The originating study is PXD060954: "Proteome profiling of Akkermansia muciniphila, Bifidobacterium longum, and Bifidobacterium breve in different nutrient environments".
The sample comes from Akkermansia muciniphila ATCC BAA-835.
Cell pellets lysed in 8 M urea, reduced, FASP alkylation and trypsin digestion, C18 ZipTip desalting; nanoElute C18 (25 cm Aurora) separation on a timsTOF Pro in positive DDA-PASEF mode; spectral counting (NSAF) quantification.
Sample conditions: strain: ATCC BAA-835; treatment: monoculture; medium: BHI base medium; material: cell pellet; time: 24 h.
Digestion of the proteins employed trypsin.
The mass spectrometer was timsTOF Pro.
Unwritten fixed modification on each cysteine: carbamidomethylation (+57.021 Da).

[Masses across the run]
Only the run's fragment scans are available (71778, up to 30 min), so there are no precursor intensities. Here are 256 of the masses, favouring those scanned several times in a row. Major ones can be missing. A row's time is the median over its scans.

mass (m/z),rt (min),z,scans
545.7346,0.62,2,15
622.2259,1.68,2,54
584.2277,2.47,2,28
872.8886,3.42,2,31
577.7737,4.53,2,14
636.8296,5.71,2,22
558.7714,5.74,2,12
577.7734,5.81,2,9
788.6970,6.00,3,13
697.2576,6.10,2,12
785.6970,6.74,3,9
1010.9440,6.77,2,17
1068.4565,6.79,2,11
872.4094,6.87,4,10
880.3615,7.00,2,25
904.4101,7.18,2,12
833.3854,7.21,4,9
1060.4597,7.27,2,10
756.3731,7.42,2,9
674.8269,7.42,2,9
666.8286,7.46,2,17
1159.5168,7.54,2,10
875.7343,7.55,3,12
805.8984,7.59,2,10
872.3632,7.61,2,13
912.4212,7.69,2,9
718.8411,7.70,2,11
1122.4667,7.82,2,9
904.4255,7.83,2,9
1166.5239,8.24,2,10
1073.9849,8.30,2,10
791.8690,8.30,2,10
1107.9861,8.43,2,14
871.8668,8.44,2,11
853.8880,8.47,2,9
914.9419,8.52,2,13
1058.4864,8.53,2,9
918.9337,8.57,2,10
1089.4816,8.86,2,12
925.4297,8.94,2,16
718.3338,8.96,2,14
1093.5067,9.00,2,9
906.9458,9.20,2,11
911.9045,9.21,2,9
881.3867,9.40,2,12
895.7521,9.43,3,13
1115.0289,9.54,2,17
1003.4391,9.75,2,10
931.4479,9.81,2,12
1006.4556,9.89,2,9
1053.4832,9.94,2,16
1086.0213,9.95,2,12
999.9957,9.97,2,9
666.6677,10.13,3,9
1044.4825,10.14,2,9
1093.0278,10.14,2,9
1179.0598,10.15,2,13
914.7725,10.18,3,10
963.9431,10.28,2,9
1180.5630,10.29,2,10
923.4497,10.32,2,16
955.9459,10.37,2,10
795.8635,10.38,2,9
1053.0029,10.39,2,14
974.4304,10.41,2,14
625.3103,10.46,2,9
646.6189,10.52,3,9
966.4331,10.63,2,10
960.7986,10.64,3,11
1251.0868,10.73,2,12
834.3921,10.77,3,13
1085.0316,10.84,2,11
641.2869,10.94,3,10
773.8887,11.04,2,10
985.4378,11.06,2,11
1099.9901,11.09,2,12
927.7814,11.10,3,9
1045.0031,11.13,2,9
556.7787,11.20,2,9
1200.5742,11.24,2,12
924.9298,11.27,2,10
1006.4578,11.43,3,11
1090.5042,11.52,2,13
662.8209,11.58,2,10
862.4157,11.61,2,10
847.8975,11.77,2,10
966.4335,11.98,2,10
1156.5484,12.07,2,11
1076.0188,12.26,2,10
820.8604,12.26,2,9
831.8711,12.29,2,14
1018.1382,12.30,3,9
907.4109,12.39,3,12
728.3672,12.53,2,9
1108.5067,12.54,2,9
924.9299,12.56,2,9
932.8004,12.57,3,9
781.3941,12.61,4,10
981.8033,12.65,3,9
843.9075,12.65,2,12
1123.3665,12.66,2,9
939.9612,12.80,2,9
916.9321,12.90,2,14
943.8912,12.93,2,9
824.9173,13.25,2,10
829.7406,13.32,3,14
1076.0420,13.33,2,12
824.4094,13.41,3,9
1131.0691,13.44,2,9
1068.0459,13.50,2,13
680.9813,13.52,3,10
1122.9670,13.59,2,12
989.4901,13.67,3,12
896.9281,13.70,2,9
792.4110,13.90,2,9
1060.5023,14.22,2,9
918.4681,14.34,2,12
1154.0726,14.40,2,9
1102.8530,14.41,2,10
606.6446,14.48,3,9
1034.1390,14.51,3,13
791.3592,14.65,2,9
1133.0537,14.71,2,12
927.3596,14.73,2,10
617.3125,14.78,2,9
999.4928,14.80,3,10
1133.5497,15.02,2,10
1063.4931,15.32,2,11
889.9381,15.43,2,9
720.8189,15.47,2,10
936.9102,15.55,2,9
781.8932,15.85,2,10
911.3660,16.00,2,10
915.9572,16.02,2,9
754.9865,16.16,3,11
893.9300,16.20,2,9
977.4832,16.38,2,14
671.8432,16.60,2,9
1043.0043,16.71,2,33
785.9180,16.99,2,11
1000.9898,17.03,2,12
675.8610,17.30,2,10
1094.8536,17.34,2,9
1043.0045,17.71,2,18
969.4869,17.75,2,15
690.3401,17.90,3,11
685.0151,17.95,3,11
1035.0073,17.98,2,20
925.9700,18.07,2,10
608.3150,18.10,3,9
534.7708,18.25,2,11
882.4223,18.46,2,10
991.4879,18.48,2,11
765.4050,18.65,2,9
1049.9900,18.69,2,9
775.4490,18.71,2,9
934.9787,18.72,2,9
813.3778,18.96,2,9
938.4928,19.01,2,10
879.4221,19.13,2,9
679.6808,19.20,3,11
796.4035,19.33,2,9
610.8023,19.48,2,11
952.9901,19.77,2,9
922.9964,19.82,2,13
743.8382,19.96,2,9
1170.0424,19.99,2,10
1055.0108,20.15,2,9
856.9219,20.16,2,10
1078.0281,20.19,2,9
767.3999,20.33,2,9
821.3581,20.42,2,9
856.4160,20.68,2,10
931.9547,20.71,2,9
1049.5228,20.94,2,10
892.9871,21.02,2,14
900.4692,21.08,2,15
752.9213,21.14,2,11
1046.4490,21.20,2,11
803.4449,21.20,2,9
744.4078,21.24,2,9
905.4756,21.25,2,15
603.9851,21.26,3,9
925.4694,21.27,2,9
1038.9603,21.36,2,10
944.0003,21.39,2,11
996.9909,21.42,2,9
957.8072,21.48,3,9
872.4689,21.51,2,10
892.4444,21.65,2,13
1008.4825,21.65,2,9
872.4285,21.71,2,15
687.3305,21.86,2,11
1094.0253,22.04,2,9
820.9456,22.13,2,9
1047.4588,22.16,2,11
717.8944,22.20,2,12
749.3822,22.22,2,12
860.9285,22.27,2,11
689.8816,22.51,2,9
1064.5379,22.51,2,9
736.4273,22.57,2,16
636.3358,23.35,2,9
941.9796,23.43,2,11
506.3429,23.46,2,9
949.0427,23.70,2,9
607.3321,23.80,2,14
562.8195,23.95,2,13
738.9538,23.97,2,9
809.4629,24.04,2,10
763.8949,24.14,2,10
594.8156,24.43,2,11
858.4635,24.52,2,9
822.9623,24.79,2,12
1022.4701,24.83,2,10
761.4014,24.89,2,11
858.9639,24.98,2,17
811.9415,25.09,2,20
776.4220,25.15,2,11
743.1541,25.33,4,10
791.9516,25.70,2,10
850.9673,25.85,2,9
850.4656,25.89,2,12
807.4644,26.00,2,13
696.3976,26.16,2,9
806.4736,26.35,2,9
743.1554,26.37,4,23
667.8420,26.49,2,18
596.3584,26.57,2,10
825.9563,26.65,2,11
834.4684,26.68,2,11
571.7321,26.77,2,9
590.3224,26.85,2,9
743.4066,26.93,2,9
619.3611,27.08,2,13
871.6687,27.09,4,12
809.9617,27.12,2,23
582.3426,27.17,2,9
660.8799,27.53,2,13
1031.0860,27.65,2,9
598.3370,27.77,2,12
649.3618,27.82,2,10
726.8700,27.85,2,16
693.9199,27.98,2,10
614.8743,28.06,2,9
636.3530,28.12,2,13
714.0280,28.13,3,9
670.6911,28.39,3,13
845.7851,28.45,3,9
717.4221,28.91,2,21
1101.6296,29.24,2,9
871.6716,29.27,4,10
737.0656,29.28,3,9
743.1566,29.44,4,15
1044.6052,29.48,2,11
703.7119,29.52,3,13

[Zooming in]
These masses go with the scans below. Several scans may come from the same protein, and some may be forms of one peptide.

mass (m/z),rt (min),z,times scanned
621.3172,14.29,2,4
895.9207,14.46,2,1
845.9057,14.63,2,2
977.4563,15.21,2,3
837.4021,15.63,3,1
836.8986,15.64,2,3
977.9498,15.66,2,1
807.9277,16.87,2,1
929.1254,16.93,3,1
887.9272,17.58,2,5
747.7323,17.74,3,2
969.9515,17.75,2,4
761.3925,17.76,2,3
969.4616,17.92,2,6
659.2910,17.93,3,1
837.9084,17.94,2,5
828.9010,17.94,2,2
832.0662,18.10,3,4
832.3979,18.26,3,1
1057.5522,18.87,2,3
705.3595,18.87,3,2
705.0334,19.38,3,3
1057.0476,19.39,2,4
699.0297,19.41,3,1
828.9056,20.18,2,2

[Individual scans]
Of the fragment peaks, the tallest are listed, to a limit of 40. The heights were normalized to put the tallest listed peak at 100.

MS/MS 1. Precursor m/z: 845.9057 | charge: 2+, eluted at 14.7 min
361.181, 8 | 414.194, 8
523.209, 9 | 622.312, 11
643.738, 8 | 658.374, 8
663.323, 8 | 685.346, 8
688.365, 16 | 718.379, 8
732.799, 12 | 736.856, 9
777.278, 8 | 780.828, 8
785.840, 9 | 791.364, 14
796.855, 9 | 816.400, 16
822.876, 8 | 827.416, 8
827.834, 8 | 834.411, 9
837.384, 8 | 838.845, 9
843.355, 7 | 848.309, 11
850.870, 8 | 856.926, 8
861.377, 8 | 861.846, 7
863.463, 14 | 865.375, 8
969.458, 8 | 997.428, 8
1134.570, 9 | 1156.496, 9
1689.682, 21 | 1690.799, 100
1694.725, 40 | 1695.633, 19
Fragment matches: 361.181: y(3) +EGR | 622.312: y(11)-H2O^2+ | 736.856: y(13)-H2O^2+ | 837.384: prec-NH3^2+ | 1690.799: prec
Possible identities:
#1 EAQTQEAM(ox)QLLAEGR	0.60
Source protein: Type II and III secretion system protein (Amuc_1098, B2UR39), if the peptide is right

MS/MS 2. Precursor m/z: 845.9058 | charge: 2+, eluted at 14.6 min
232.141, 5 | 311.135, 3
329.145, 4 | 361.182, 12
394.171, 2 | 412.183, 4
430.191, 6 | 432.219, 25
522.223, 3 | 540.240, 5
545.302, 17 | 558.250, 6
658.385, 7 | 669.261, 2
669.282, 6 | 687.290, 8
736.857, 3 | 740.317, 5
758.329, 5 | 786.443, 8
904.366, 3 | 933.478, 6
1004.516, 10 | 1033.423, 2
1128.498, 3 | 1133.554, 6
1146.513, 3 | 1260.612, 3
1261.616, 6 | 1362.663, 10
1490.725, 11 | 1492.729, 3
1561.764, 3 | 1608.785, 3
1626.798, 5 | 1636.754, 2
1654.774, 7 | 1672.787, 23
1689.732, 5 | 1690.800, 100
Fragment matches: 232.141: y(2) +GR | 361.182: y(3) +E | 432.219: y(4) +A | 545.302: y(5) +L | 658.385: y(6) +L | 786.443: y(7) +Q | 933.478: y(8) +M(ox) | 1004.516: y(9) +A | 1133.554: y(10) +E | 1261.616: y(11) +Q | 1362.663: y(12) +T | 1490.725: y(13) +Q | 1561.764: y(14) +A | 329.145: b(3) +EAQ | 430.191: b(4) +T | 558.250: b(5) +Q | 687.290: b(6) +E | 758.329: b(7) +A | 1033.423: b(9) +M(ox)Q | 1146.513: b(10) +L | 736.857: y(13)-H2O^2+ | 311.135: b(3)-H2O | 412.183: b(4)-H2O | 540.240: b(5)-H2O | 669.282: b(6)-H2O | 740.317: b(7)-H2O | 1128.498: b(10)-H2O | 1690.800: prec
Possible identities:
#1 EAQTQEAM(ox)QLLAEGR	0.99
Source protein: Type II and III secretion system protein (Amuc_1098, B2UR39)

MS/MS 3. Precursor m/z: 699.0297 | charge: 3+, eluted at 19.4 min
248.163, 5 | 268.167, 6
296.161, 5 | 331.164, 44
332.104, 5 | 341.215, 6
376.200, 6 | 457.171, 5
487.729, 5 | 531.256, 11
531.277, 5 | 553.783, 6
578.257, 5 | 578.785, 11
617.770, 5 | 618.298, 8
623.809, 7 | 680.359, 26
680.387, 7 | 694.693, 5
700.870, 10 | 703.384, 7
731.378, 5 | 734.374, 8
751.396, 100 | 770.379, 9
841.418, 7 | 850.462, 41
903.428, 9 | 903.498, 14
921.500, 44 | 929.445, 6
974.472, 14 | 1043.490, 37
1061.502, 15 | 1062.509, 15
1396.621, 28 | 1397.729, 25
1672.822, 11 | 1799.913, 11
Fragment matches: 680.359: y(5) | 751.396: y(6) +A | 376.200: y(6)^2+ | 850.462: y(7) +V | 921.500: y(8) +A | 1799.913: y(17) | 296.161: b(3) +(pyro)-EAI | 618.298: b(6) +ANH | 731.378: b(7) +I | 903.428: b(9) +GD | 974.472: b(10) +A | 487.729: b(10)^2+ | 1061.502: b(11) +S | 531.256: b(11)^2+ | 1672.822: b(17) | 734.374: y(6)-NH3 | 903.498: y(8)-H2O | 1043.490: b(11)-H2O | 578.785: b(12)-H2O^2+ | 1397.729: b(15)-H2O | 268.167: a(3) | 703.384: a(7) | 1062.509: b(11) 13C
Possible identities:
#1 (pyro)-EAIANHIGDASIAVAQEYIK	0.40
Source protein: Type II and III secretion system protein (Amuc_1098, B2UR39), if the peptide is right

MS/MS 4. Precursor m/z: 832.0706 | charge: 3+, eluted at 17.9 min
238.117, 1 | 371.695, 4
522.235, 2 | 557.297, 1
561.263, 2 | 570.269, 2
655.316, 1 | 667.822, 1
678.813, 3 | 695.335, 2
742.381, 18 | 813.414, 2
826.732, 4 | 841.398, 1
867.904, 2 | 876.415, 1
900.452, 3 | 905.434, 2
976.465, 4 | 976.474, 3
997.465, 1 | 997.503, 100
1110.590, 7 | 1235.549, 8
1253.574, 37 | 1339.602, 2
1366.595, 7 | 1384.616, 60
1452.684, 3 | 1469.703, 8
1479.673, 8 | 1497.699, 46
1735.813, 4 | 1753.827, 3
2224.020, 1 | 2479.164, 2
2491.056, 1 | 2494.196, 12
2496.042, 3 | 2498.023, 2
Fragment matches: 742.381: y(6) | 371.695: y(6)^2+ | 813.414: y(7) +A | 900.452: y(8) +S | 997.503: y(9) +P | 1110.590: y(10) +L | 557.297: b(5) | 905.434: b(8) +YNA | 976.474: b(9) +A | 570.269: b(10)^2+ +Y | 1253.574: b(11) +N | 1384.616: b(12) +M | 1497.699: b(13) +L | 841.398: b(15)^2+ +PS | 561.263: b(10)-H2O^2+ | 1366.595: b(12)-H2O | 1479.673: b(13)-H2O | 1735.813: b(16)-NH3 | 867.904: b(16)-H2O^2+ | 1469.703: a(13) | 2494.196: prec | 522.235: internal-YNML
Possible identities:
#1 EALDKYNAAYNMLPSAPINDQR	0.90
Source protein: Type II and III secretion system protein (Amuc_1098, B2UR39)

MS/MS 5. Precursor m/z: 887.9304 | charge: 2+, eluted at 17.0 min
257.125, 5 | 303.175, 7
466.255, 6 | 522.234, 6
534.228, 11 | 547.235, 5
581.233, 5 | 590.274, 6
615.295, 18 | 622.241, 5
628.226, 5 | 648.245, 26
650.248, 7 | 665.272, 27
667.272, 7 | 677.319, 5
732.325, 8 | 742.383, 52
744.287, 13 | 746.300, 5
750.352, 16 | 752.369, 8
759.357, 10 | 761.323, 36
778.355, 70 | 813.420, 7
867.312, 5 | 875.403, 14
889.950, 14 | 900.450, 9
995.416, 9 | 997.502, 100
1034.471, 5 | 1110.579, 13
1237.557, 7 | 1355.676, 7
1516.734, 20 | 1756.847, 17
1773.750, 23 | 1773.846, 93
Compared with scan 4, the neutral mass is about 719.34 Da lighter. Recurring here: that scan's y(6), y(7), y(8), y(9) and y(10). Moved by the same mass: scan 4's b(9) to 257.125 (b(3) here), b(11) to 534.228 (b(5) here), b(12) to 665.272 (b(6) here), b(13) to 778.355 (b(7) here).
Fragment matches: 303.175: y(2) +QR | 742.383: y(6) | 813.420: y(7) +A | 900.450: y(8) +S | 997.502: y(9) +P | 1110.579: y(10) +L | 1355.676: y(12) +NM | 257.125: b(3) +NAA | 534.228: b(5) +YN | 665.272: b(6) +M | 778.355: b(7) +L | 875.403: b(8) +P | 648.245: b(6)-NH3 | 761.323: b(7)-NH3 | 522.234: internal-YNML
Possible identities:
#1 NAAYNMLPSAPINDQR	0.99
Source protein: Type II and III secretion system protein (Amuc_1098, B2UR39)

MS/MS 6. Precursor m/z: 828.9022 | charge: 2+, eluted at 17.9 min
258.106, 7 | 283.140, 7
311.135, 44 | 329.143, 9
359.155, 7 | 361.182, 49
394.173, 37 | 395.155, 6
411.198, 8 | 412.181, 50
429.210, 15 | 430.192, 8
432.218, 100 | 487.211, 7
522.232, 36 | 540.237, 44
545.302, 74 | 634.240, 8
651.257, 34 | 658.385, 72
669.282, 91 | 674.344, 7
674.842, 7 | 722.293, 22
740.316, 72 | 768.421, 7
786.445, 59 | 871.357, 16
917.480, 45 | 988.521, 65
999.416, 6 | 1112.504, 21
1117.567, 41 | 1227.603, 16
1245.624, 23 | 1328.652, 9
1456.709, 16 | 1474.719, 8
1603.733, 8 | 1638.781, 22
Relative to scan 2, this peptide measures about 34.01 Da lighter. Recurring here: scan 2's b(3), y(3), y(4), y(5), y(6) and y(7). Moved by the same mass: that scan's b(9) to 999.416, b(10) to 1112.504, y(12) to 1328.652, y(13) to 1456.709.
Fragment matches: 361.182: y(3) +EGR | 432.218: y(4) +A | 545.302: y(5) +L | 658.385: y(6) +L | 786.445: y(7) +Q | 917.480: y(8) +M | 988.521: y(9) +A | 1117.567: y(10) +E | 1245.624: y(11) +Q | 1328.652: y(12) +T(-h2o) | 1456.709: y(13) +Q | 329.143: b(3) +EAQ | 412.181: b(4) +T(-h2o) | 540.237: b(5) +Q | 669.282: b(6) +E | 740.316: b(7) +A | 871.357: b(8) +M | 999.416: b(9) +Q | 1112.504: b(10) +L | 1227.603: y(11)-H2O | 311.135: b(3)-H2O | 394.173: b(4)-H2O | 395.155: b(4)-NH3 | 522.232: b(5)-H2O | 258.106: internal-QE | 283.140: internal-AQT(-h2o) | 411.198: internal-AQT(-h2o)Q
Possible identities:
#1 EAQT(-h2o)QEAMQLLAEGR	0.85
Source protein: Type II and III secretion system protein (Amuc_1098, B2UR39)

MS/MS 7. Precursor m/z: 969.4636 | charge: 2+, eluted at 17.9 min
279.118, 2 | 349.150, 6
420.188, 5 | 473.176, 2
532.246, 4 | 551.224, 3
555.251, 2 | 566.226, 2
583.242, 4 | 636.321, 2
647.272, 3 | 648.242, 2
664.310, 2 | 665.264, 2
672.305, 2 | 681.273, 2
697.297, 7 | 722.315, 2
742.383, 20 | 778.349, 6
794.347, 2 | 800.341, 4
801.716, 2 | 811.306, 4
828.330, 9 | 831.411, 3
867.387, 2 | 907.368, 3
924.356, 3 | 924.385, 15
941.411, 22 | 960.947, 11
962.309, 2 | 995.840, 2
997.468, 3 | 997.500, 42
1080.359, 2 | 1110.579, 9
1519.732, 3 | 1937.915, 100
Compared with scan 5, the neutral mass is about 163.07 Da heavier. Recurring here: scan 5's y(6), y(9) and y(10). Moved by the same mass: scan 5's b(3) to 420.188 (b(4) here), b(5) to 697.297 (b(6) here), b(6) to 828.330 (b(7) here), b(7) to 941.411 (b(8) here).
Fragment matches: 532.246: y(4) | 742.383: y(6) +PI | 997.500: y(9) +PSA | 1110.579: y(10) +L | 349.150: b(3) +YNA | 420.188: b(4) +A | 583.242: b(5) +Y | 697.297: b(6) +N | 828.330: b(7) +M | 941.411: b(8) +L | 566.226: b(5)-NH3 | 811.306: b(7)-NH3 | 924.385: b(8)-NH3 | 555.251: a(5) | 800.341: a(7) | 960.947: prec-NH3^2+ | 1937.915: prec
Possible identities:
#1 YNAAYNMLPSAPINDQR	0.99
Source protein: Type II and III secretion system protein (Amuc_1098, B2UR39)

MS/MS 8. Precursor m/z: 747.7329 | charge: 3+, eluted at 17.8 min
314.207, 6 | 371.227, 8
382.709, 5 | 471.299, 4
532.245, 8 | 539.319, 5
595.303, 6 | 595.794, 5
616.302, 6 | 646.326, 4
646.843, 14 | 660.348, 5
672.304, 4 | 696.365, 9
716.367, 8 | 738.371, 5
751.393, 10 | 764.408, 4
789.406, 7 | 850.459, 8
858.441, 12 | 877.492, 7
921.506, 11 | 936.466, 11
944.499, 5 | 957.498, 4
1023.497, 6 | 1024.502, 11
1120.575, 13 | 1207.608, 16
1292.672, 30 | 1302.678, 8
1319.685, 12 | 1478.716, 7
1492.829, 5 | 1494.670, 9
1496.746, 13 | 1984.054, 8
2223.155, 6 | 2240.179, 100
Fragment matches: 751.393: y(6) | 850.459: y(7) +V | 921.506: y(8) +A | 1984.054: y(19) | 764.408: b(7) | 382.709: b(7)^2+ | 877.492: b(8) +I | 1120.575: b(11) +GDA | 1207.608: b(12) +S | 696.365: b(14)^2+ +IA | 595.303: b(12)-H2O^2+ | 595.794: b(12)-NH3^2+ | 1302.678: b(13)-H2O
Possible identities:
#1 KEAIANHIGDASIAVAQEYIK	0.90
Source protein: Type II and III secretion system protein (Amuc_1098, B2UR39)
Likely also present: TVLGVSPTYAELDK (2+), giving 314.207: b(3) | 371.227: b(4) | 738.371: y(6) | 936.466: y(8) | 1023.497: y(9) | 1292.672: y(12)

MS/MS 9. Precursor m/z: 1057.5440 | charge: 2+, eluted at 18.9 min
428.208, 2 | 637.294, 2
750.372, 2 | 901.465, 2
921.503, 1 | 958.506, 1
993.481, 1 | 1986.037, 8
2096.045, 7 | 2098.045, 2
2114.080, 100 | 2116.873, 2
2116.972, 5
Relative to scan 8, this peptide measures about 127.10 Da lighter. Shared peaks include scan 8's y(8). Moved by the same mass: scan 8's b(7) to 637.294 (b(6) here), b(8) to 750.372 (b(7) here), b(11) to 993.481 (b(10) here).
Fragment matches: 921.503: y(8) | 637.294: b(6) | 750.372: b(7) +I | 993.481: b(10) +GDA | 2114.080: prec
Possible identities:
#1 EAIAN(deam)HIGDASIAVAQEYIK	0.55
Source protein: Type II and III secretion system protein (Amuc_1098, B2UR39), if the peptide is right

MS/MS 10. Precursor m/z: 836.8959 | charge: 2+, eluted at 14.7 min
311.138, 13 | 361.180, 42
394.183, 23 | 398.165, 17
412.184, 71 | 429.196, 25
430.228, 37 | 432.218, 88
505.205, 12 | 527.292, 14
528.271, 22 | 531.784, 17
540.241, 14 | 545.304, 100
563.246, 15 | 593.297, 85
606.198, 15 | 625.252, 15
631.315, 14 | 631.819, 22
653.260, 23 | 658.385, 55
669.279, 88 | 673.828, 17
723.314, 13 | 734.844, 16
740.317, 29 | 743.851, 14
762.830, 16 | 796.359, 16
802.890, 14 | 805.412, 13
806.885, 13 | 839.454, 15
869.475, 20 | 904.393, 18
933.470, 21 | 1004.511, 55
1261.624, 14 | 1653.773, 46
Compared with scan 2, the neutral mass is about 18.02 Da lighter. The peaks in common include that scan's y(3), y(4), y(5), y(6), y(8), y(9) and y(11). Shifted by that mass: that scan's b(5) to 540.241, b(6) to 669.279, b(7) to 740.317.
Fragment matches: 361.180: y(3) +EGR | 432.218: y(4) +A | 545.304: y(5) +L | 658.385: y(6) +L | 933.470: y(8) +M(ox)Q | 1004.511: y(9) +A | 1261.624: y(11) +QE | 631.315: y(11)^2+ | 311.138: b(3) +(pyro)-EAQ | 412.184: b(4) +T | 540.241: b(5) +Q | 669.279: b(6) +E | 740.317: b(7) +A | 527.292: y(5)-H2O | 528.271: y(5)-NH3 | 869.475: y(8)-CH4SO
Possible identities:
#1 (pyro)-EAQTQEAM(ox)QLLAEGR	0.75
Source protein: Type II and III secretion system protein (Amuc_1098, B2UR39), if the peptide is right

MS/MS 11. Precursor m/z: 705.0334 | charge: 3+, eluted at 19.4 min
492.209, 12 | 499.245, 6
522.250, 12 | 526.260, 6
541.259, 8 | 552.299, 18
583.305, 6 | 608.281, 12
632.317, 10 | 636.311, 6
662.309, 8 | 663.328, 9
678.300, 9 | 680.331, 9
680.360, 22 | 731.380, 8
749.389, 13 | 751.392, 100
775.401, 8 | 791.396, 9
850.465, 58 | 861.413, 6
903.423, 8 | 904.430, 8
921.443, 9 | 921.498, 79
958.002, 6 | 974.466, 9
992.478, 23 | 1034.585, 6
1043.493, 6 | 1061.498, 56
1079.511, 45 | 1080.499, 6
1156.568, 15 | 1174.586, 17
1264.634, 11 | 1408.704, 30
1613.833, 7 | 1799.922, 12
Compared with scan 8, this peptide measures about 128.10 Da lighter. Recurring here: that scan's y(6), y(7) and y(8). Shifted by that mass, divided by the ion's charge: scan 8's b(7) to 636.311 (b(6) here), b(8) to 749.389 (b(7) here), b(11) to 992.478 (b(10) here), b(12) to 1079.511 (b(11) here), b(14)^2+ to 632.317 (b(13)^2+ here).
Fragment matches: 552.299: y(4) | 680.360: y(5) +Q | 751.392: y(6) +A | 850.465: y(7) +V | 921.498: y(8) +A | 1034.585: y(9) +I | 1799.922: y(17) | 499.245: b(5) | 636.311: b(6) +H | 749.389: b(7) +I | 921.443: b(9) +GD | 992.478: b(10) +A | 1079.511: b(11) +S | 632.317: b(13)^2+ +IA | 663.328: y(5)-NH3 | 731.380: b(7)-H2O | 903.423: b(9)-H2O | 974.466: b(10)-H2O | 1061.498: b(11)-H2O | 1174.586: b(12)-H2O | 492.209: internal-AQEY | 904.430: b(9)-H2O 13C
Possible identities:
#1 EAIANHIGDASIAVAQEYIK	0.99
Source protein: Type II and III secretion system protein (Amuc_1098, B2UR39)

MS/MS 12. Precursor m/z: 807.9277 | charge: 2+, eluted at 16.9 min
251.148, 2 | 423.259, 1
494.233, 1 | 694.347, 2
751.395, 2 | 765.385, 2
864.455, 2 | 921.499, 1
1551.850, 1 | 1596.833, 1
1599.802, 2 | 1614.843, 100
Relative to scan 11, the neutral mass is about 498.24 Da lighter. The peaks in common include scan 11's y(6) and y(8). Moved by the same mass: scan 11's b(7) to 251.148 (b(2) here), b(10) to 494.233 (b(5) here).
Fragment matches: 423.259: y(3) +YIK | 751.395: y(6) +AQE | 921.499: y(8) +AV | 251.148: b(2) +HI | 494.233: b(5) +GDA | 694.347: b(7) +SI | 765.385: b(8) +A | 864.455: b(9) +V | 1614.843: prec
Possible identities:
#1 HIGDASIAVAQEYIK	0.90
Source protein: Type II and III secretion system protein (Amuc_1098, B2UR39)

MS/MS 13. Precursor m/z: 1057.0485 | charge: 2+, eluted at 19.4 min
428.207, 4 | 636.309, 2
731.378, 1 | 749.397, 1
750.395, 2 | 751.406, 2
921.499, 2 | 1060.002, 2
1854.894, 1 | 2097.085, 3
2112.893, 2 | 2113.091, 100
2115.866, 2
Same neutral mass as scan 11, at another charge and at about the same time. The peaks in common include that scan's b(6), b(7), y(6) and y(8).
Fragment matches: 751.406: y(6) | 921.499: y(8) +AV | 636.309: b(6) | 749.397: b(7) +I | 731.378: b(7)-H2O | 2113.091: prec
Possible identities:
#1 EAIANHIGDASIAVAQEYIK	0.60
Source protein: Type II and III secretion system protein (Amuc_1098, B2UR39), if the peptide is right

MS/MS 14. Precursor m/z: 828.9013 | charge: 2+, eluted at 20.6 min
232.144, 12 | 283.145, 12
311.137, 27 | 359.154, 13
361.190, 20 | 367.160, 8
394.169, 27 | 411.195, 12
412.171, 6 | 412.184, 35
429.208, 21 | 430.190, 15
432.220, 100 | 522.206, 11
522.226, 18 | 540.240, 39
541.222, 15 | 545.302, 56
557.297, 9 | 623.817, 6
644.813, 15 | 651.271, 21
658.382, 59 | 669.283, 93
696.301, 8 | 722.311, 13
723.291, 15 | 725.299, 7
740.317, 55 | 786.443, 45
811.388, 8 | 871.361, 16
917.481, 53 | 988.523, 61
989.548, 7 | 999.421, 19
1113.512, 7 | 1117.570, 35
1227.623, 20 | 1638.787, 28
The same precursor as scan 6, but 3 min later. A modification may sit on another residue here, which would move the fragments between the two sites. Recurring here: that scan's y(3), y(4), y(5), y(6), y(7), y(8), y(9) and y(10).
Fragment matches: 232.144: y(2) +GR | 361.190: y(3) +E | 432.220: y(4) +A | 545.302: y(5) +L | 658.382: y(6) +L | 786.443: y(7) +Q | 917.481: y(8) +M | 988.523: y(9) +A | 1117.570: y(10) +E | 311.137: b(3) +(pyro)-EAQ | 412.184: b(4) +T | 540.240: b(5) +Q | 669.283: b(6) +E | 740.317: b(7) +A | 871.361: b(8) +M | 999.421: b(9) +Q | 1227.623: y(11)-H2O | 394.169: b(4)-H2O | 522.226: b(5)-H2O | 651.271: b(6)-H2O | 722.311: b(7)-H2O | 723.291: b(7)-NH3 | 283.145: a(3) | 359.154: internal-TQE | 429.208: internal-AQTQ | 430.190: internal-TQEA
Possible identities:
#1 (pyro)-EAQTQEAMQLLAEGR	0.75
Source protein: Type II and III secretion system protein (Amuc_1098, B2UR39), if the peptide is right

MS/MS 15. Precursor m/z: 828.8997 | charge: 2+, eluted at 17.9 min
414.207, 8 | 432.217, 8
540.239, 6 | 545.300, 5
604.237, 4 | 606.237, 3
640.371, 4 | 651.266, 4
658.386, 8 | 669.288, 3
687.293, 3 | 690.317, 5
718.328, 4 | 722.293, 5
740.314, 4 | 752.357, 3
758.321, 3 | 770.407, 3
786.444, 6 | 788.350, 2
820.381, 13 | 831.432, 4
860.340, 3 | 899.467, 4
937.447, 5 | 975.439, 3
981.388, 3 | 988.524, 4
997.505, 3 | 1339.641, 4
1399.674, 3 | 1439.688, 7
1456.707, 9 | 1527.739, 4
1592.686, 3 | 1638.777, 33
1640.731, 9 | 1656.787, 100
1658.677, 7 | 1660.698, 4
The same precursor as scan 6 and at about the same time. The peaks in common include that scan's b(6), b(7), y(4), y(5), y(6), y(7), y(9) and y(13).
Fragment matches: 432.217: y(4) | 545.300: y(5) +L | 658.386: y(6) +L | 786.444: y(7) +Q | 988.524: y(9) +AM | 1456.707: y(13) | 1527.739: y(14) +A | 540.239: b(5) | 669.288: b(6) +E | 740.314: b(7) +A | 414.207: y(4)-H2O | 640.371: y(6)-H2O | 899.467: y(8)-H2O | 1439.688: y(13)-NH3 | 651.266: b(6)-H2O | 722.293: b(7)-H2O | 981.388: b(9)-H2O | 820.381: prec-NH3^2+ | 1656.787: prec
Possible identities:
#1 EAQT(-h2o)QEAMQLLAEGR	0.55
#2 EAQTQE(-h2o)AMQLLAEGR	0.35
Source protein: Type II and III secretion system protein (Amuc_1098, B2UR39)

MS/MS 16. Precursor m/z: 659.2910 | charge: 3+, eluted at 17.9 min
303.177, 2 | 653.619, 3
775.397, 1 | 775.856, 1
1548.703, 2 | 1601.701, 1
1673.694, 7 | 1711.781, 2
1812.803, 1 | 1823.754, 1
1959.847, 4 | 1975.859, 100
Fragment matches: none made
Possible identities: unknown

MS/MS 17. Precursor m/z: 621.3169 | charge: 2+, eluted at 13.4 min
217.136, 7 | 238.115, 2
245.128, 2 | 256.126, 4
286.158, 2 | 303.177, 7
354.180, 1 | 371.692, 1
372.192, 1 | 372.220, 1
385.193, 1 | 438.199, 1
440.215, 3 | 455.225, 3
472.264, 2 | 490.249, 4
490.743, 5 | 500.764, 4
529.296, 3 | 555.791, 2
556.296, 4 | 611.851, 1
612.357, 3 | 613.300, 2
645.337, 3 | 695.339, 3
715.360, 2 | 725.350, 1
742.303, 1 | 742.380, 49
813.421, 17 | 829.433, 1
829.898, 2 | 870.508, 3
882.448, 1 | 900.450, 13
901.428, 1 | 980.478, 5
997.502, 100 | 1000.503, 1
Relative to scan 5, this peptide measures about 533.23 Da lighter. The peaks in common include scan 5's y(2), y(6), y(7), y(8) and y(9). Moved by the same mass: scan 5's b(7) to 245.128 (b(2) here).
Fragment matches: 303.177: y(2) +QR | 645.337: y(5) +IND | 742.380: y(6) +P | 371.692: y(6)^2+ | 813.421: y(7) +A | 900.450: y(8) +S | 997.502: y(9) +P | 555.791: y(10)^2+ +L | 245.128: b(2) +ML | 725.350: y(6)-NH3 | 882.448: y(8)-H2O | 980.478: y(9)-NH3 | 490.249: y(9)-H2O^2+ | 490.743: y(9)-NH3^2+ | 217.136: a(2) | 256.126: internal-PSA | 440.215: internal-PIND
Possible identities:
#1 MLPSAPINDQR	0.99
Source protein: Type II and III secretion system protein (Amuc_1098, B2UR39)

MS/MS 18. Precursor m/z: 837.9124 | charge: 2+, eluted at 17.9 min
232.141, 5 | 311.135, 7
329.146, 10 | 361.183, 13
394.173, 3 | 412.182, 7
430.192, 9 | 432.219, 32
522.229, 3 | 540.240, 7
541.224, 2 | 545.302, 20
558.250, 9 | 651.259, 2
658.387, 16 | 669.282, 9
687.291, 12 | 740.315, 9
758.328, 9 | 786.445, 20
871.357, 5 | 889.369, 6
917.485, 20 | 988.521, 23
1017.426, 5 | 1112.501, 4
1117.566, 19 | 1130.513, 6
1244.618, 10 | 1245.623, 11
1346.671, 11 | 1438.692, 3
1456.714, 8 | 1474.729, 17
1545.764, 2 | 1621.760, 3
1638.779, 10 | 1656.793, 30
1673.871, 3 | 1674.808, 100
Compared with scan 2, the neutral mass is about 15.99 Da lighter. The peaks in common include scan 2's b(6), b(7), y(2), y(3), y(4), y(5), y(6) and y(7). Shifted by that mass: scan 2's b(9) to 1017.426, b(10) to 1130.513, y(8) to 917.485, y(9) to 988.521, y(10) to 1117.566.
Fragment matches: 232.141: y(2) +GR | 361.183: y(3) +E | 432.219: y(4) +A | 545.302: y(5) +L | 658.387: y(6) +L | 786.445: y(7) +Q | 917.485: y(8) +M | 988.521: y(9) +A | 1117.566: y(10) +E | 1245.623: y(11) +Q | 1346.671: y(12) +T | 1474.729: y(13) +Q | 1545.764: y(14) +A | 329.146: b(3) +EAQ | 430.192: b(4) +T | 558.250: b(5) +Q | 687.291: b(6) +E | 758.328: b(7) +A | 889.369: b(8) +M | 1017.426: b(9) +Q | 1130.513: b(10) +L | 1456.714: y(13)-H2O | 311.135: b(3)-H2O | 412.182: b(4)-H2O | 540.240: b(5)-H2O | 541.224: b(5)-NH3 | 669.282: b(6)-H2O | 740.315: b(7)-H2O | 871.357: b(8)-H2O | 1112.501: b(10)-H2O | 1674.808: prec
Possible identities:
#1 EAQTQEAMQLLAEGR	0.90
Source protein: Type II and III secretion system protein (Amuc_1098, B2UR39)

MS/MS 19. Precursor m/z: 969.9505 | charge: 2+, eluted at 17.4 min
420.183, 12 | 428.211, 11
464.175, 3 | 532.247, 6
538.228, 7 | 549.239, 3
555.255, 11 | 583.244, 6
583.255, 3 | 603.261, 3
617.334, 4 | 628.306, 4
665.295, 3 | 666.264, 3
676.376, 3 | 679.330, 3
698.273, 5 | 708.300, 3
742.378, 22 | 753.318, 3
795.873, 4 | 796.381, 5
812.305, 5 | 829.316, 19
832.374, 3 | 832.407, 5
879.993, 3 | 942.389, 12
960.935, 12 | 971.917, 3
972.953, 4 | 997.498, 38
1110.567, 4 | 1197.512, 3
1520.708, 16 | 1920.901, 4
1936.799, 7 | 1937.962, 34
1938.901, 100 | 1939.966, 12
Against scan 7, the neutral mass is about 0.97 Da heavier. The peaks in common include that scan's b(4), b(5), y(4), y(6), y(9) and y(10). Moved by the same mass: that scan's b(6) to 698.273, b(7) to 829.316, b(8) to 942.389.
Fragment matches: 532.247: y(4) | 742.378: y(6) +PI | 997.498: y(9) +PSA | 1110.567: y(10) +L | 795.873: y(14)^2+ | 420.183: b(4) | 583.255: b(5) +Y | 698.273: b(6) +N(deam) | 829.316: b(7) +M | 942.389: b(8) +L | 1197.512: b(11) +PSA | 628.306: y(5)-NH3 | 796.381: y(7)-NH3 | 555.255: a(5) | 960.935: prec-H2O^2+
Possible identities:
#1 YNAAYN(deam)MLPSAPINDQR	0.98
Source protein: Type II and III secretion system protein (Amuc_1098, B2UR39)

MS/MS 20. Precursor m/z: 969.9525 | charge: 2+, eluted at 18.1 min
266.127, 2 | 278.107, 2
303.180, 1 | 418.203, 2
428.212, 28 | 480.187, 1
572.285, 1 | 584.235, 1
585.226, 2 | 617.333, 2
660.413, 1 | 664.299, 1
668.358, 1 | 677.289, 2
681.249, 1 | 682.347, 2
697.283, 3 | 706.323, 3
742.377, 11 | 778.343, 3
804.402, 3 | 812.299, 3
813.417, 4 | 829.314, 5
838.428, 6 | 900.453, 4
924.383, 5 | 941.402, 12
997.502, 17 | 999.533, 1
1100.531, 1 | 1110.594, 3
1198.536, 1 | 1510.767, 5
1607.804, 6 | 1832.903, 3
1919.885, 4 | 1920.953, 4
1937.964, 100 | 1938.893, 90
The same precursor as scan 19. A modification may sit on another residue here, which would move the fragments between the two sites. Recurring here: that scan's b(7), y(6) and y(9).
Fragment matches: 303.180: y(2) +QR | 418.203: y(3) +D | 742.377: y(6) +PIN | 813.417: y(7) +A | 900.453: y(8) +S | 997.502: y(9) +P | 1110.594: y(10) +L | 584.235: b(5) | 829.314: b(7) +NM | 681.249: b(6)-NH3 | 812.299: b(7)-NH3 | 924.383: b(8)-H2O | 1938.893: prec
Possible identities:
#1 YN(deam)AAYNMLPSAPINDQR	0.80
#2 YNAAYN(deam)MLPSAPINDQR	0.05
Source protein: Type II and III secretion system protein (Amuc_1098, B2UR39)

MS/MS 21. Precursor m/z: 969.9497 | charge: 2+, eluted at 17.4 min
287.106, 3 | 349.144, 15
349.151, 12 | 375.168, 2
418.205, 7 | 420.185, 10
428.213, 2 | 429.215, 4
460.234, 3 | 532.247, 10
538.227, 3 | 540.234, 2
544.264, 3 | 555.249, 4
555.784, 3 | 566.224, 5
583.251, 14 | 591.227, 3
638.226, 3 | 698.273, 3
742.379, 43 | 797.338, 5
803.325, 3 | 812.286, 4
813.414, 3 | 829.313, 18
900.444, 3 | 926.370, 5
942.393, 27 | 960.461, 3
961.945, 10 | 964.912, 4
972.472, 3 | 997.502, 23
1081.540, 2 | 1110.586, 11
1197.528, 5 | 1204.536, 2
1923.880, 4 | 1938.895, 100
The same precursor as scan 19 and at about the same time. The peaks in common include scan 19's b(6), b(7), b(8), b(11), y(4), y(6), y(9) and y(10).
Fragment matches: 418.205: y(3) +DQR | 532.247: y(4) +N | 742.379: y(6) +PI | 813.414: y(7) +A | 900.444: y(8) +S | 997.502: y(9) +P | 1110.586: y(10) +L | 349.151: b(3) +YNA | 420.185: b(4) +A | 583.251: b(5) +Y | 698.273: b(6) +N(deam) | 829.313: b(7) +M | 942.393: b(8) +L | 1197.528: b(11) +PSA | 566.224: b(5)-NH3 | 812.286: b(7)-NH3 | 1938.895: prec | 429.215: internal-MLPS
Possible identities:
#1 YNAAYN(deam)MLPSAPINDQR	0.95
Source protein: Type II and III secretion system protein (Amuc_1098, B2UR39)

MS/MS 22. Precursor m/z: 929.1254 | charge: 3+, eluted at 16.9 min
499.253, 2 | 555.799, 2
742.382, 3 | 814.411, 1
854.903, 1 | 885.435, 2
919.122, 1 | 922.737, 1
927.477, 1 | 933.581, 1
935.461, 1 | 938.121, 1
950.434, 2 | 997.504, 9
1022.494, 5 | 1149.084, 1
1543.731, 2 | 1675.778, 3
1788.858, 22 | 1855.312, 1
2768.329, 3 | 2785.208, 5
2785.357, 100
Relative to scan 4, the neutral mass is about 291.16 Da heavier. The peaks in common include that scan's y(6) and y(9). Shifted by that mass: scan 4's b(12) to 1675.778 (b(14) here), b(13) to 1788.858 (b(15) here).
Fragment matches: 742.382: y(6) | 997.504: y(9) +PSA | 499.253: y(9)^2+ | 555.799: y(10)^2+ +L | 1675.778: b(14) | 1788.858: b(15) +L | 1022.494: b(18)^2+ +PSA | 2785.357: prec
Possible identities:
#1 YKEALDKYNAAYNMLPSAPINDQR	0.60
Source protein: Type II and III secretion system protein (Amuc_1098, B2UR39), if the peptide is right

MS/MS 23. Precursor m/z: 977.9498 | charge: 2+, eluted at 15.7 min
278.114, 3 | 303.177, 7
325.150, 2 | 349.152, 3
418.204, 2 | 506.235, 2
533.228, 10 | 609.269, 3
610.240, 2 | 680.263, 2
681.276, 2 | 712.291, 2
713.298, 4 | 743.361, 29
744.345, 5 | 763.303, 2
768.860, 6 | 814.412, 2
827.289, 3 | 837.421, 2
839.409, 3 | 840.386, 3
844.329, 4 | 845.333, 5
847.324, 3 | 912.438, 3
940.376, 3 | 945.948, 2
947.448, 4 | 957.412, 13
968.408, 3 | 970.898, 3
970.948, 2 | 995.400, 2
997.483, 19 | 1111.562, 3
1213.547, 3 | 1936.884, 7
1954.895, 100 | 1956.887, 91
Fragment matches: 303.177: y(2) +QR | 418.204: y(3) +D | 533.228: y(4) +N(deam) | 743.361: y(6) +PI | 814.412: y(7) +A | 1111.562: y(10) +LPS | 839.409: y(15)^2+ | 278.114: b(2) +YN | 349.152: b(3) +A | 844.329: b(7) | 957.412: b(8) +L | 680.263: b(6)-NH3 | 827.289: b(7)-NH3 | 940.376: b(8)-NH3 | 945.948: prec-CH4SO^2+ | 1954.895: prec
Possible identities:
#1 YNAAYNM(ox)LPSAPIN(deam)DQR	0.99
Source protein: Type II and III secretion system protein (Amuc_1098, B2UR39)

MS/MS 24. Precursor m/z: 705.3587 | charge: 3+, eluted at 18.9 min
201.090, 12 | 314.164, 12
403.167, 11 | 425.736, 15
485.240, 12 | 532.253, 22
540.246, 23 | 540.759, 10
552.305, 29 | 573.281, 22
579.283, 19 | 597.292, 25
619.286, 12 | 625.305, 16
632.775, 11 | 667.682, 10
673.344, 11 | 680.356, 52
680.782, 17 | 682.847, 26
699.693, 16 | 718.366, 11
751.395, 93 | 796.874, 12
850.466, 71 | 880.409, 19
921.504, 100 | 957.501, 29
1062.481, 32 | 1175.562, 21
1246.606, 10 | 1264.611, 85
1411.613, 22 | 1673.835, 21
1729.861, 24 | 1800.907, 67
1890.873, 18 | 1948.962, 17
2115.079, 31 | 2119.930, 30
Against scan 11, the neutral mass is about 0.98 Da heavier. Recurring here: that scan's y(4), y(5), y(6), y(7) and y(8). Moved by the same mass: scan 11's y(17) to 1800.907.
Fragment matches: 552.305: y(4) | 680.356: y(5) +Q | 751.395: y(6) +A | 850.466: y(7) +V | 425.736: y(7)^2+ | 921.504: y(8) +A | 682.847: y(13)^2+ | 1729.861: y(16) +N(deam)HI | 1800.907: y(17) +A | 957.501: y(18)^2+ +I | 201.090: b(2) +EA | 540.759: b(11)^2+ | 597.292: b(12)^2+ +I | 1264.611: b(13) +A | 619.286: b(6)-H2O | 1062.481: b(11)-H2O | 1175.562: b(12)-H2O | 1246.606: b(13)-H2O | 673.344: b(14)-H2O^2+ | 699.693: prec-NH3^3+
Possible identities:
#1 EAIAN(deam)HIGDASIAVAQEYIK	0.95
Source protein: Type II and III secretion system protein (Amuc_1098, B2UR39)

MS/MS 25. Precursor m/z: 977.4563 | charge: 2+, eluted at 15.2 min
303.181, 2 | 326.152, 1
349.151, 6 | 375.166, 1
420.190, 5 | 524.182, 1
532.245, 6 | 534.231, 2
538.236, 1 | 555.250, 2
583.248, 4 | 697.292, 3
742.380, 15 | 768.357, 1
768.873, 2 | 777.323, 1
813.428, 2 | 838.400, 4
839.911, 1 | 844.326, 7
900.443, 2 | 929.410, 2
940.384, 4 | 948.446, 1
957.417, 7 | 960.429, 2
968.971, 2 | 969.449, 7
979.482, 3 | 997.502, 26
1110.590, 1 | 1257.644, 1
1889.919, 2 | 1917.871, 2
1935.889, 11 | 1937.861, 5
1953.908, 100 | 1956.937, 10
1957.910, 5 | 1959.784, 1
Relative to scan 23, this peptide measures about 0.99 Da lighter. The peaks in common include that scan's b(3), b(7), b(8) and y(2). Shifted by that mass: that scan's y(4) to 532.245, y(6) to 742.380, y(7) to 813.428, y(10) to 1110.590.
Fragment matches: 303.181: y(2) +QR | 532.245: y(4) +ND | 742.380: y(6) +PI | 813.428: y(7) +A | 900.443: y(8) +S | 997.502: y(9) +P | 1110.590: y(10) +L | 1257.644: y(11) +M(ox) | 349.151: b(3) +YNA | 420.190: b(4) +A | 583.248: b(5) +Y | 697.292: b(6) +N | 844.326: b(7) +M(ox) | 957.417: b(8) +L | 979.482: y(9)-H2O | 940.384: b(8)-NH3 | 1953.908: prec | 538.236: internal-YNM(ox)L
Possible identities:
#1 YNAAYNM(ox)LPSAPINDQR	0.99
Source protein: Type II and III secretion system protein (Amuc_1098, B2UR39)

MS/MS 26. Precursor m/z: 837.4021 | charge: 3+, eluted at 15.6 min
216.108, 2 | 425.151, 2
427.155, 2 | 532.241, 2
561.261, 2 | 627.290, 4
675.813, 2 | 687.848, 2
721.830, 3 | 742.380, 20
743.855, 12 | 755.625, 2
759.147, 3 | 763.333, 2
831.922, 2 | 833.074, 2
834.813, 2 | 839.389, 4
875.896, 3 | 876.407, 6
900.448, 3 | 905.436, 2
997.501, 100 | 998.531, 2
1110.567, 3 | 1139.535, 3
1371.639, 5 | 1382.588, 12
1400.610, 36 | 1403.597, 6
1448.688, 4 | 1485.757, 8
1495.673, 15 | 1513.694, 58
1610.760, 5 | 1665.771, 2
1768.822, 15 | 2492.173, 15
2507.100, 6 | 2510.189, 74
Against scan 4, the neutral mass is about 15.99 Da heavier. The peaks in common include that scan's b(8), y(6), y(8) and y(9). Moved by the same mass: scan 4's b(12) to 1400.610, b(13) to 1513.694.
Fragment matches: 532.241: y(4) | 742.380: y(6) +PI | 900.448: y(8) +SA | 997.501: y(9) +P | 905.436: b(8) | 1139.535: b(10) +AY | 627.290: b(11)^2+ +N | 1400.610: b(12) +M(ox) | 1513.694: b(13) +L | 1610.760: b(14) +P | 1768.822: b(16) +SA | 561.261: b(10)-H2O^2+ | 1382.588: b(12)-H2O | 1495.673: b(13)-H2O | 875.896: b(16)-H2O^2+ | 876.407: b(16)-NH3^2+ | 2510.189: prec | 425.151: internal-YNM(ox)
Possible identities:
#1 EALDKYNAAYNM(ox)LPSAPINDQR	0.90
Source protein: Type II and III secretion system protein (Amuc_1098, B2UR39)

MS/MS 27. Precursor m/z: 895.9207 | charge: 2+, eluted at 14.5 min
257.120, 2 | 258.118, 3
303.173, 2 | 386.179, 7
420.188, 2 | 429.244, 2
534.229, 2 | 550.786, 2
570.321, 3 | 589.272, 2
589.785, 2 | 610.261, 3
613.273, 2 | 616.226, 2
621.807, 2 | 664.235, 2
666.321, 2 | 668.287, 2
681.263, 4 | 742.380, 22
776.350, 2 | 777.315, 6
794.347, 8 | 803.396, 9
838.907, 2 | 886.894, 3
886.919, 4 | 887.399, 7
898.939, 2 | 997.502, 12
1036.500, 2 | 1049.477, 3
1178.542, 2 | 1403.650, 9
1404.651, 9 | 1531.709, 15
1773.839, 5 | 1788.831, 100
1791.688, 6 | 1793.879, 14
Relative to scan 5, the neutral mass is about 15.98 Da heavier. Shared peaks include that scan's b(3), b(5), y(2), y(6) and y(9). Shifted by that mass: scan 5's b(6) to 681.263, b(7) to 794.347.
Fragment matches: 303.173: y(2) +QR | 742.380: y(6) | 997.502: y(9) +PSA | 803.396: y(14)^2+ | 838.907: y(15)^2+ +A | 257.120: b(3) +NAA | 420.188: b(4) +Y | 534.229: b(5) +N | 681.263: b(6) +M(ox) | 794.347: b(7) +L | 1049.477: b(10) +PSA | 664.235: b(6)-NH3 | 776.350: b(7)-H2O | 777.315: b(7)-NH3 | 886.919: prec-H2O^2+ | 887.399: prec-NH3^2+
Possible identities:
#1 NAAYNM(ox)LPSAPINDQR	0.99
Source protein: Type II and III secretion system protein (Amuc_1098, B2UR39)

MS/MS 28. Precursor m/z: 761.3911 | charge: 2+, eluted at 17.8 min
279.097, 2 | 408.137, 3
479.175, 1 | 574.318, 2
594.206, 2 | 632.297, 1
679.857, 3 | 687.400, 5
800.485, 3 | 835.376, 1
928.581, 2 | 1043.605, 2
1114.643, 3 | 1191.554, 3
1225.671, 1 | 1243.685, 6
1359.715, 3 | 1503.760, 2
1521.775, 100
Fragment matches: 574.318: y(5) | 687.400: y(6) +L | 800.485: y(7) +L | 928.581: y(8) +K | 1043.605: y(9) +D | 1114.643: y(10) +A | 1243.685: y(11) +E | 679.857: y(12)^2+ +D | 279.097: b(2) +YD | 408.137: b(3) +E | 479.175: b(4) +A | 594.206: b(5) +D | 835.376: b(7) +KL | 1191.554: b(10) +LQD | 1225.671: y(11)-H2O | 1521.775: prec
Possible identities:
#1 YDEADKLLQDAIK	0.99
Source protein: Type II and III secretion system protein (Amuc_1098, B2UR39)

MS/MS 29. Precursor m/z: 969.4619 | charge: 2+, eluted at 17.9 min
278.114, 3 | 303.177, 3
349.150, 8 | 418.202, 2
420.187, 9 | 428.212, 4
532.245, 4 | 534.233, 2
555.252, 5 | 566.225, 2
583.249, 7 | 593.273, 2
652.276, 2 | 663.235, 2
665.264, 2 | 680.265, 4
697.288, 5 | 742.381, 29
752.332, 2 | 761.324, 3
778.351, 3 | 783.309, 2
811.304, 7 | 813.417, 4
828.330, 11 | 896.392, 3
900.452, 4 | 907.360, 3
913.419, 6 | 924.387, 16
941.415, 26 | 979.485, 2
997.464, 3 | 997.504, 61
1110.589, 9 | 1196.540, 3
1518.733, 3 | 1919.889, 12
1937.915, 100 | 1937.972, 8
The same precursor as scan 7 and at about the same time. Shared peaks include scan 7's b(5), b(6), b(7), b(8), y(4), y(6), y(9) and y(10).
Fragment matches: 303.177: y(2) +QR | 418.202: y(3) +D | 532.245: y(4) +N | 742.381: y(6) +PI | 813.417: y(7) +A | 900.452: y(8) +S | 997.504: y(9) +P | 1110.589: y(10) +L | 1518.733: y(13) +YNM | 278.114: b(2) +YN | 349.150: b(3) +A | 420.187: b(4) +A | 583.249: b(5) +Y | 697.288: b(6) +N | 828.330: b(7) +M | 941.415: b(8) +L | 1196.540: b(11) +PSA | 979.485: y(9)-H2O | 566.225: b(5)-NH3 | 680.265: b(6)-NH3 | 811.304: b(7)-NH3 | 924.387: b(8)-NH3 | 555.252: a(5) | 913.419: a(8) | 1937.915: prec
Possible identities:
#1 YNAAYNMLPSAPINDQR	0.99
Source protein: Type II and III secretion system protein (Amuc_1098, B2UR39)

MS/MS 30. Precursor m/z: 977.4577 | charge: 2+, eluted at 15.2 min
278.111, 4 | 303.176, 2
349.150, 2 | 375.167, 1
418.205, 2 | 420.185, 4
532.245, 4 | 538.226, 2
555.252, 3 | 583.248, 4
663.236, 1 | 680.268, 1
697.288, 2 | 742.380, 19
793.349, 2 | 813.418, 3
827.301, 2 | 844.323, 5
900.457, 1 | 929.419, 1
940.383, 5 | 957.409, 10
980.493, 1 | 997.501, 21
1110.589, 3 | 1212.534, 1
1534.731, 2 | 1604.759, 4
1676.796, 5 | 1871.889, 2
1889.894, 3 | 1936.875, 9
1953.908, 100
Same precursor as scan 25 and at about the same time. Recurring here: scan 25's b(8), y(2), y(4), y(6), y(7), y(8), y(9) and y(10).
Fragment matches: 303.176: y(2) +QR | 418.205: y(3) +D | 532.245: y(4) +N | 742.380: y(6) +PI | 813.418: y(7) +A | 900.457: y(8) +S | 997.501: y(9) +P | 1110.589: y(10) +L | 1534.731: y(13) +YNM(ox) | 1676.796: y(15) +AA | 278.111: b(2) +YN | 349.150: b(3) +A | 420.185: b(4) +A | 583.248: b(5) +Y | 697.288: b(6) +N | 844.323: b(7) +M(ox) | 957.409: b(8) +L | 1212.534: b(11) +PSA | 680.268: b(6)-NH3 | 827.301: b(7)-NH3 | 940.383: b(8)-NH3 | 555.252: a(5) | 929.419: a(8) | 1953.908: prec | 375.167: internal-NM(ox)L | 538.226: internal-YNM(ox)L
Possible identities:
#1 YNAAYNM(ox)LPSAPINDQR	0.99
Source protein: Type II and III secretion system protein (Amuc_1098, B2UR39)

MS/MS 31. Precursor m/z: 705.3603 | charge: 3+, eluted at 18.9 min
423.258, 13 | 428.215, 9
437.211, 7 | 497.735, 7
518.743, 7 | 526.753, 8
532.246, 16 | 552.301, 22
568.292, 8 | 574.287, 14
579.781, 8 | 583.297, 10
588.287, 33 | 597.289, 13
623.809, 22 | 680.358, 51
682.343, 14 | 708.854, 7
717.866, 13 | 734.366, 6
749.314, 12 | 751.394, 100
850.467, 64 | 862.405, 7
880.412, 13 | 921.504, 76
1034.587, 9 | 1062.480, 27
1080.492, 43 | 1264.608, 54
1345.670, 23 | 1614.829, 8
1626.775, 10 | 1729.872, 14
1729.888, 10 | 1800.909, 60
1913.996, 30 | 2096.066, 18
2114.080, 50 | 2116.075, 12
Same precursor as scan 24 and at about the same time. Shared peaks include that scan's b(13), y(4), y(5), y(6), y(7), y(8), y(16) and y(17).
Fragment matches: 423.258: y(3) +YIK | 552.301: y(4) +E | 680.358: y(5) +Q | 751.394: y(6) +A | 850.467: y(7) +V | 921.504: y(8) +A | 1034.587: y(9) +I | 1614.829: y(15) | 1729.872: y(16) +N(deam) | 1800.909: y(17) +A | 1913.996: y(18) +I | 1080.492: b(11) | 597.289: b(12)^2+ +I | 1264.608: b(13) +A | 682.343: b(14)^2+ +V | 717.866: b(15)^2+ +A | 734.366: y(6)-NH3 | 1062.480: b(11)-H2O | 588.287: b(12)-H2O^2+ | 623.809: b(13)-H2O^2+ | 1345.670: b(14)-H2O | 708.854: b(15)-H2O^2+ | 2114.080: prec | 428.215: internal-VAQE | 437.211: internal-IAN(deam)H
Possible identities:
#1 EAIAN(deam)HIGDASIAVAQEYIK	0.90
Source protein: Type II and III secretion system protein (Amuc_1098, B2UR39)

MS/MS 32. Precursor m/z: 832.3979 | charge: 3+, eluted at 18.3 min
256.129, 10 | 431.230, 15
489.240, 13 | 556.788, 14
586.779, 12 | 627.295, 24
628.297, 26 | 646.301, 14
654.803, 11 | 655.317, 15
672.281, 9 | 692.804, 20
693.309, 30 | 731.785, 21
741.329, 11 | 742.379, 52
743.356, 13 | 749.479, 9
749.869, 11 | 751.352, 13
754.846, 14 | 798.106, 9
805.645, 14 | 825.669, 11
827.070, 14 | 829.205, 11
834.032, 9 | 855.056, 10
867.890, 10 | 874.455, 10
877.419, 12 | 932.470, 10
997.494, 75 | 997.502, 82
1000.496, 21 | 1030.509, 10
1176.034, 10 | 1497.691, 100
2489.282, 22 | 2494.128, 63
Fragment matches: 742.379: y(6) | 997.502: y(9) +PSA | 489.240: b(9)^2+ | 693.309: b(12)^2+ +YNM | 877.419: b(16)^2+ | 628.297: y(5)-NH3 | 751.352: y(13)-NH3^2+ | 741.329: b(13)-NH3^2+ | 1030.509: b(19)-H2O^2+ | 256.129: internal-PSA
Possible identities:
#1 EALDKYN(deam)AAYNMLPSAPINDQR	0.30
#2 EALDKYNAAYN(deam)MLPSAPINDQR	0.15
Source protein: Type II and III secretion system protein (Amuc_1098, B2UR39), if the peptide is right

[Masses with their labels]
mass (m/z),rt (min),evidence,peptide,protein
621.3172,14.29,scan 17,MLPSAPINDQR,Type II and III secretion system protein (B2UR39)
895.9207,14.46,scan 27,NAAYNM(ox)LPSAPINDQR,Type II and III secretion system protein (B2UR39)
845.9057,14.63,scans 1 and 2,EAQTQEAM(ox)QLLAEGR,Type II and III secretion system protein (B2UR39)
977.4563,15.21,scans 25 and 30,YNAAYNM(ox)LPSAPINDQR,Type II and III secretion system protein (B2UR39)
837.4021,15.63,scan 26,EALDKYNAAYNM(ox)LPSAPINDQR,Type II and III secretion system protein (B2UR39)
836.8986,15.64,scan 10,(pyro)-EAQTQEAM(ox)QLLAEGR (uncertain),"Type II and III secretion system protein (B2UR39), if the peptide is right"
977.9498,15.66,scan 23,YNAAYNM(ox)LPSAPIN(deam)DQR,Type II and III secretion system protein (B2UR39)
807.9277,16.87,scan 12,HIGDASIAVAQEYIK,Type II and III secretion system protein (B2UR39)
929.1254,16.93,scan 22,YKEALDKYNAAYNMLPSAPINDQR (uncertain),"Type II and III secretion system protein (B2UR39), if the peptide is right"
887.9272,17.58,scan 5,NAAYNMLPSAPINDQR,Type II and III secretion system protein (B2UR39)
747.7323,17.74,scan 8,KEAIANHIGDASIAVAQEYIK,Type II and III secretion system protein (B2UR39)
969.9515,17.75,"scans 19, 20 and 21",YNAAYN(deam)MLPSAPINDQR,Type II and III secretion system protein (B2UR39)
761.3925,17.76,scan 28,YDEADKLLQDAIK,Type II and III secretion system protein (B2UR39)
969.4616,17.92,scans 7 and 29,YNAAYNMLPSAPINDQR,Type II and III secretion system protein (B2UR39)
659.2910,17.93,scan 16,unassigned,-
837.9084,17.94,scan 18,EAQTQEAMQLLAEGR,Type II and III secretion system protein (B2UR39)
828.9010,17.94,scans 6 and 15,EAQT(-h2o)QEAMQLLAEGR,Type II and III secretion system protein (B2UR39)
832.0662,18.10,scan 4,EALDKYNAAYNMLPSAPINDQR,Type II and III secretion system protein (B2UR39)
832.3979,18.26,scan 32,EALDKYN(deam)AAYNMLPSAPINDQR (only a guess),"Type II and III secretion system protein (B2UR39), if the peptide is right"
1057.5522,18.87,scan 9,EAIAN(deam)HIGDASIAVAQEYIK (uncertain),"Type II and III secretion system protein (B2UR39), if the peptide is right"
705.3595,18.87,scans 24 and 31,EAIAN(deam)HIGDASIAVAQEYIK,Type II and III secretion system protein (B2UR39)
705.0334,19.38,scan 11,EAIANHIGDASIAVAQEYIK,Type II and III secretion system protein (B2UR39)
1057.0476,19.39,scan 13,EAIANHIGDASIAVAQEYIK (uncertain),"Type II and III secretion system protein (B2UR39), if the peptide is right"
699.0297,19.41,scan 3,(pyro)-EAIANHIGDASIAVAQEYIK (only a guess),"Type II and III secretion system protein (B2UR39), if the peptide is right"
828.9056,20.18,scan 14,(pyro)-EAQTQEAMQLLAEGR (uncertain),"Type II and III secretion system protein (B2UR39), if the peptide is right"

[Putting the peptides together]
- Scans 2, 4, 5, 6, 7, 8, 11, 12, 15, 17, 18, 19, 20, 21, 23, 24, 25, 26, 27, 28, 29, 30 and 31: 9 peptides of Type II and III secretion system protein (Amuc_1098, B2UR39). These scans cover residues 65-79, 89-131 and 135-147 of its 907 residues. Scans 1, 3, 9, 10, 13, 14, 22 and 32 may belong here too.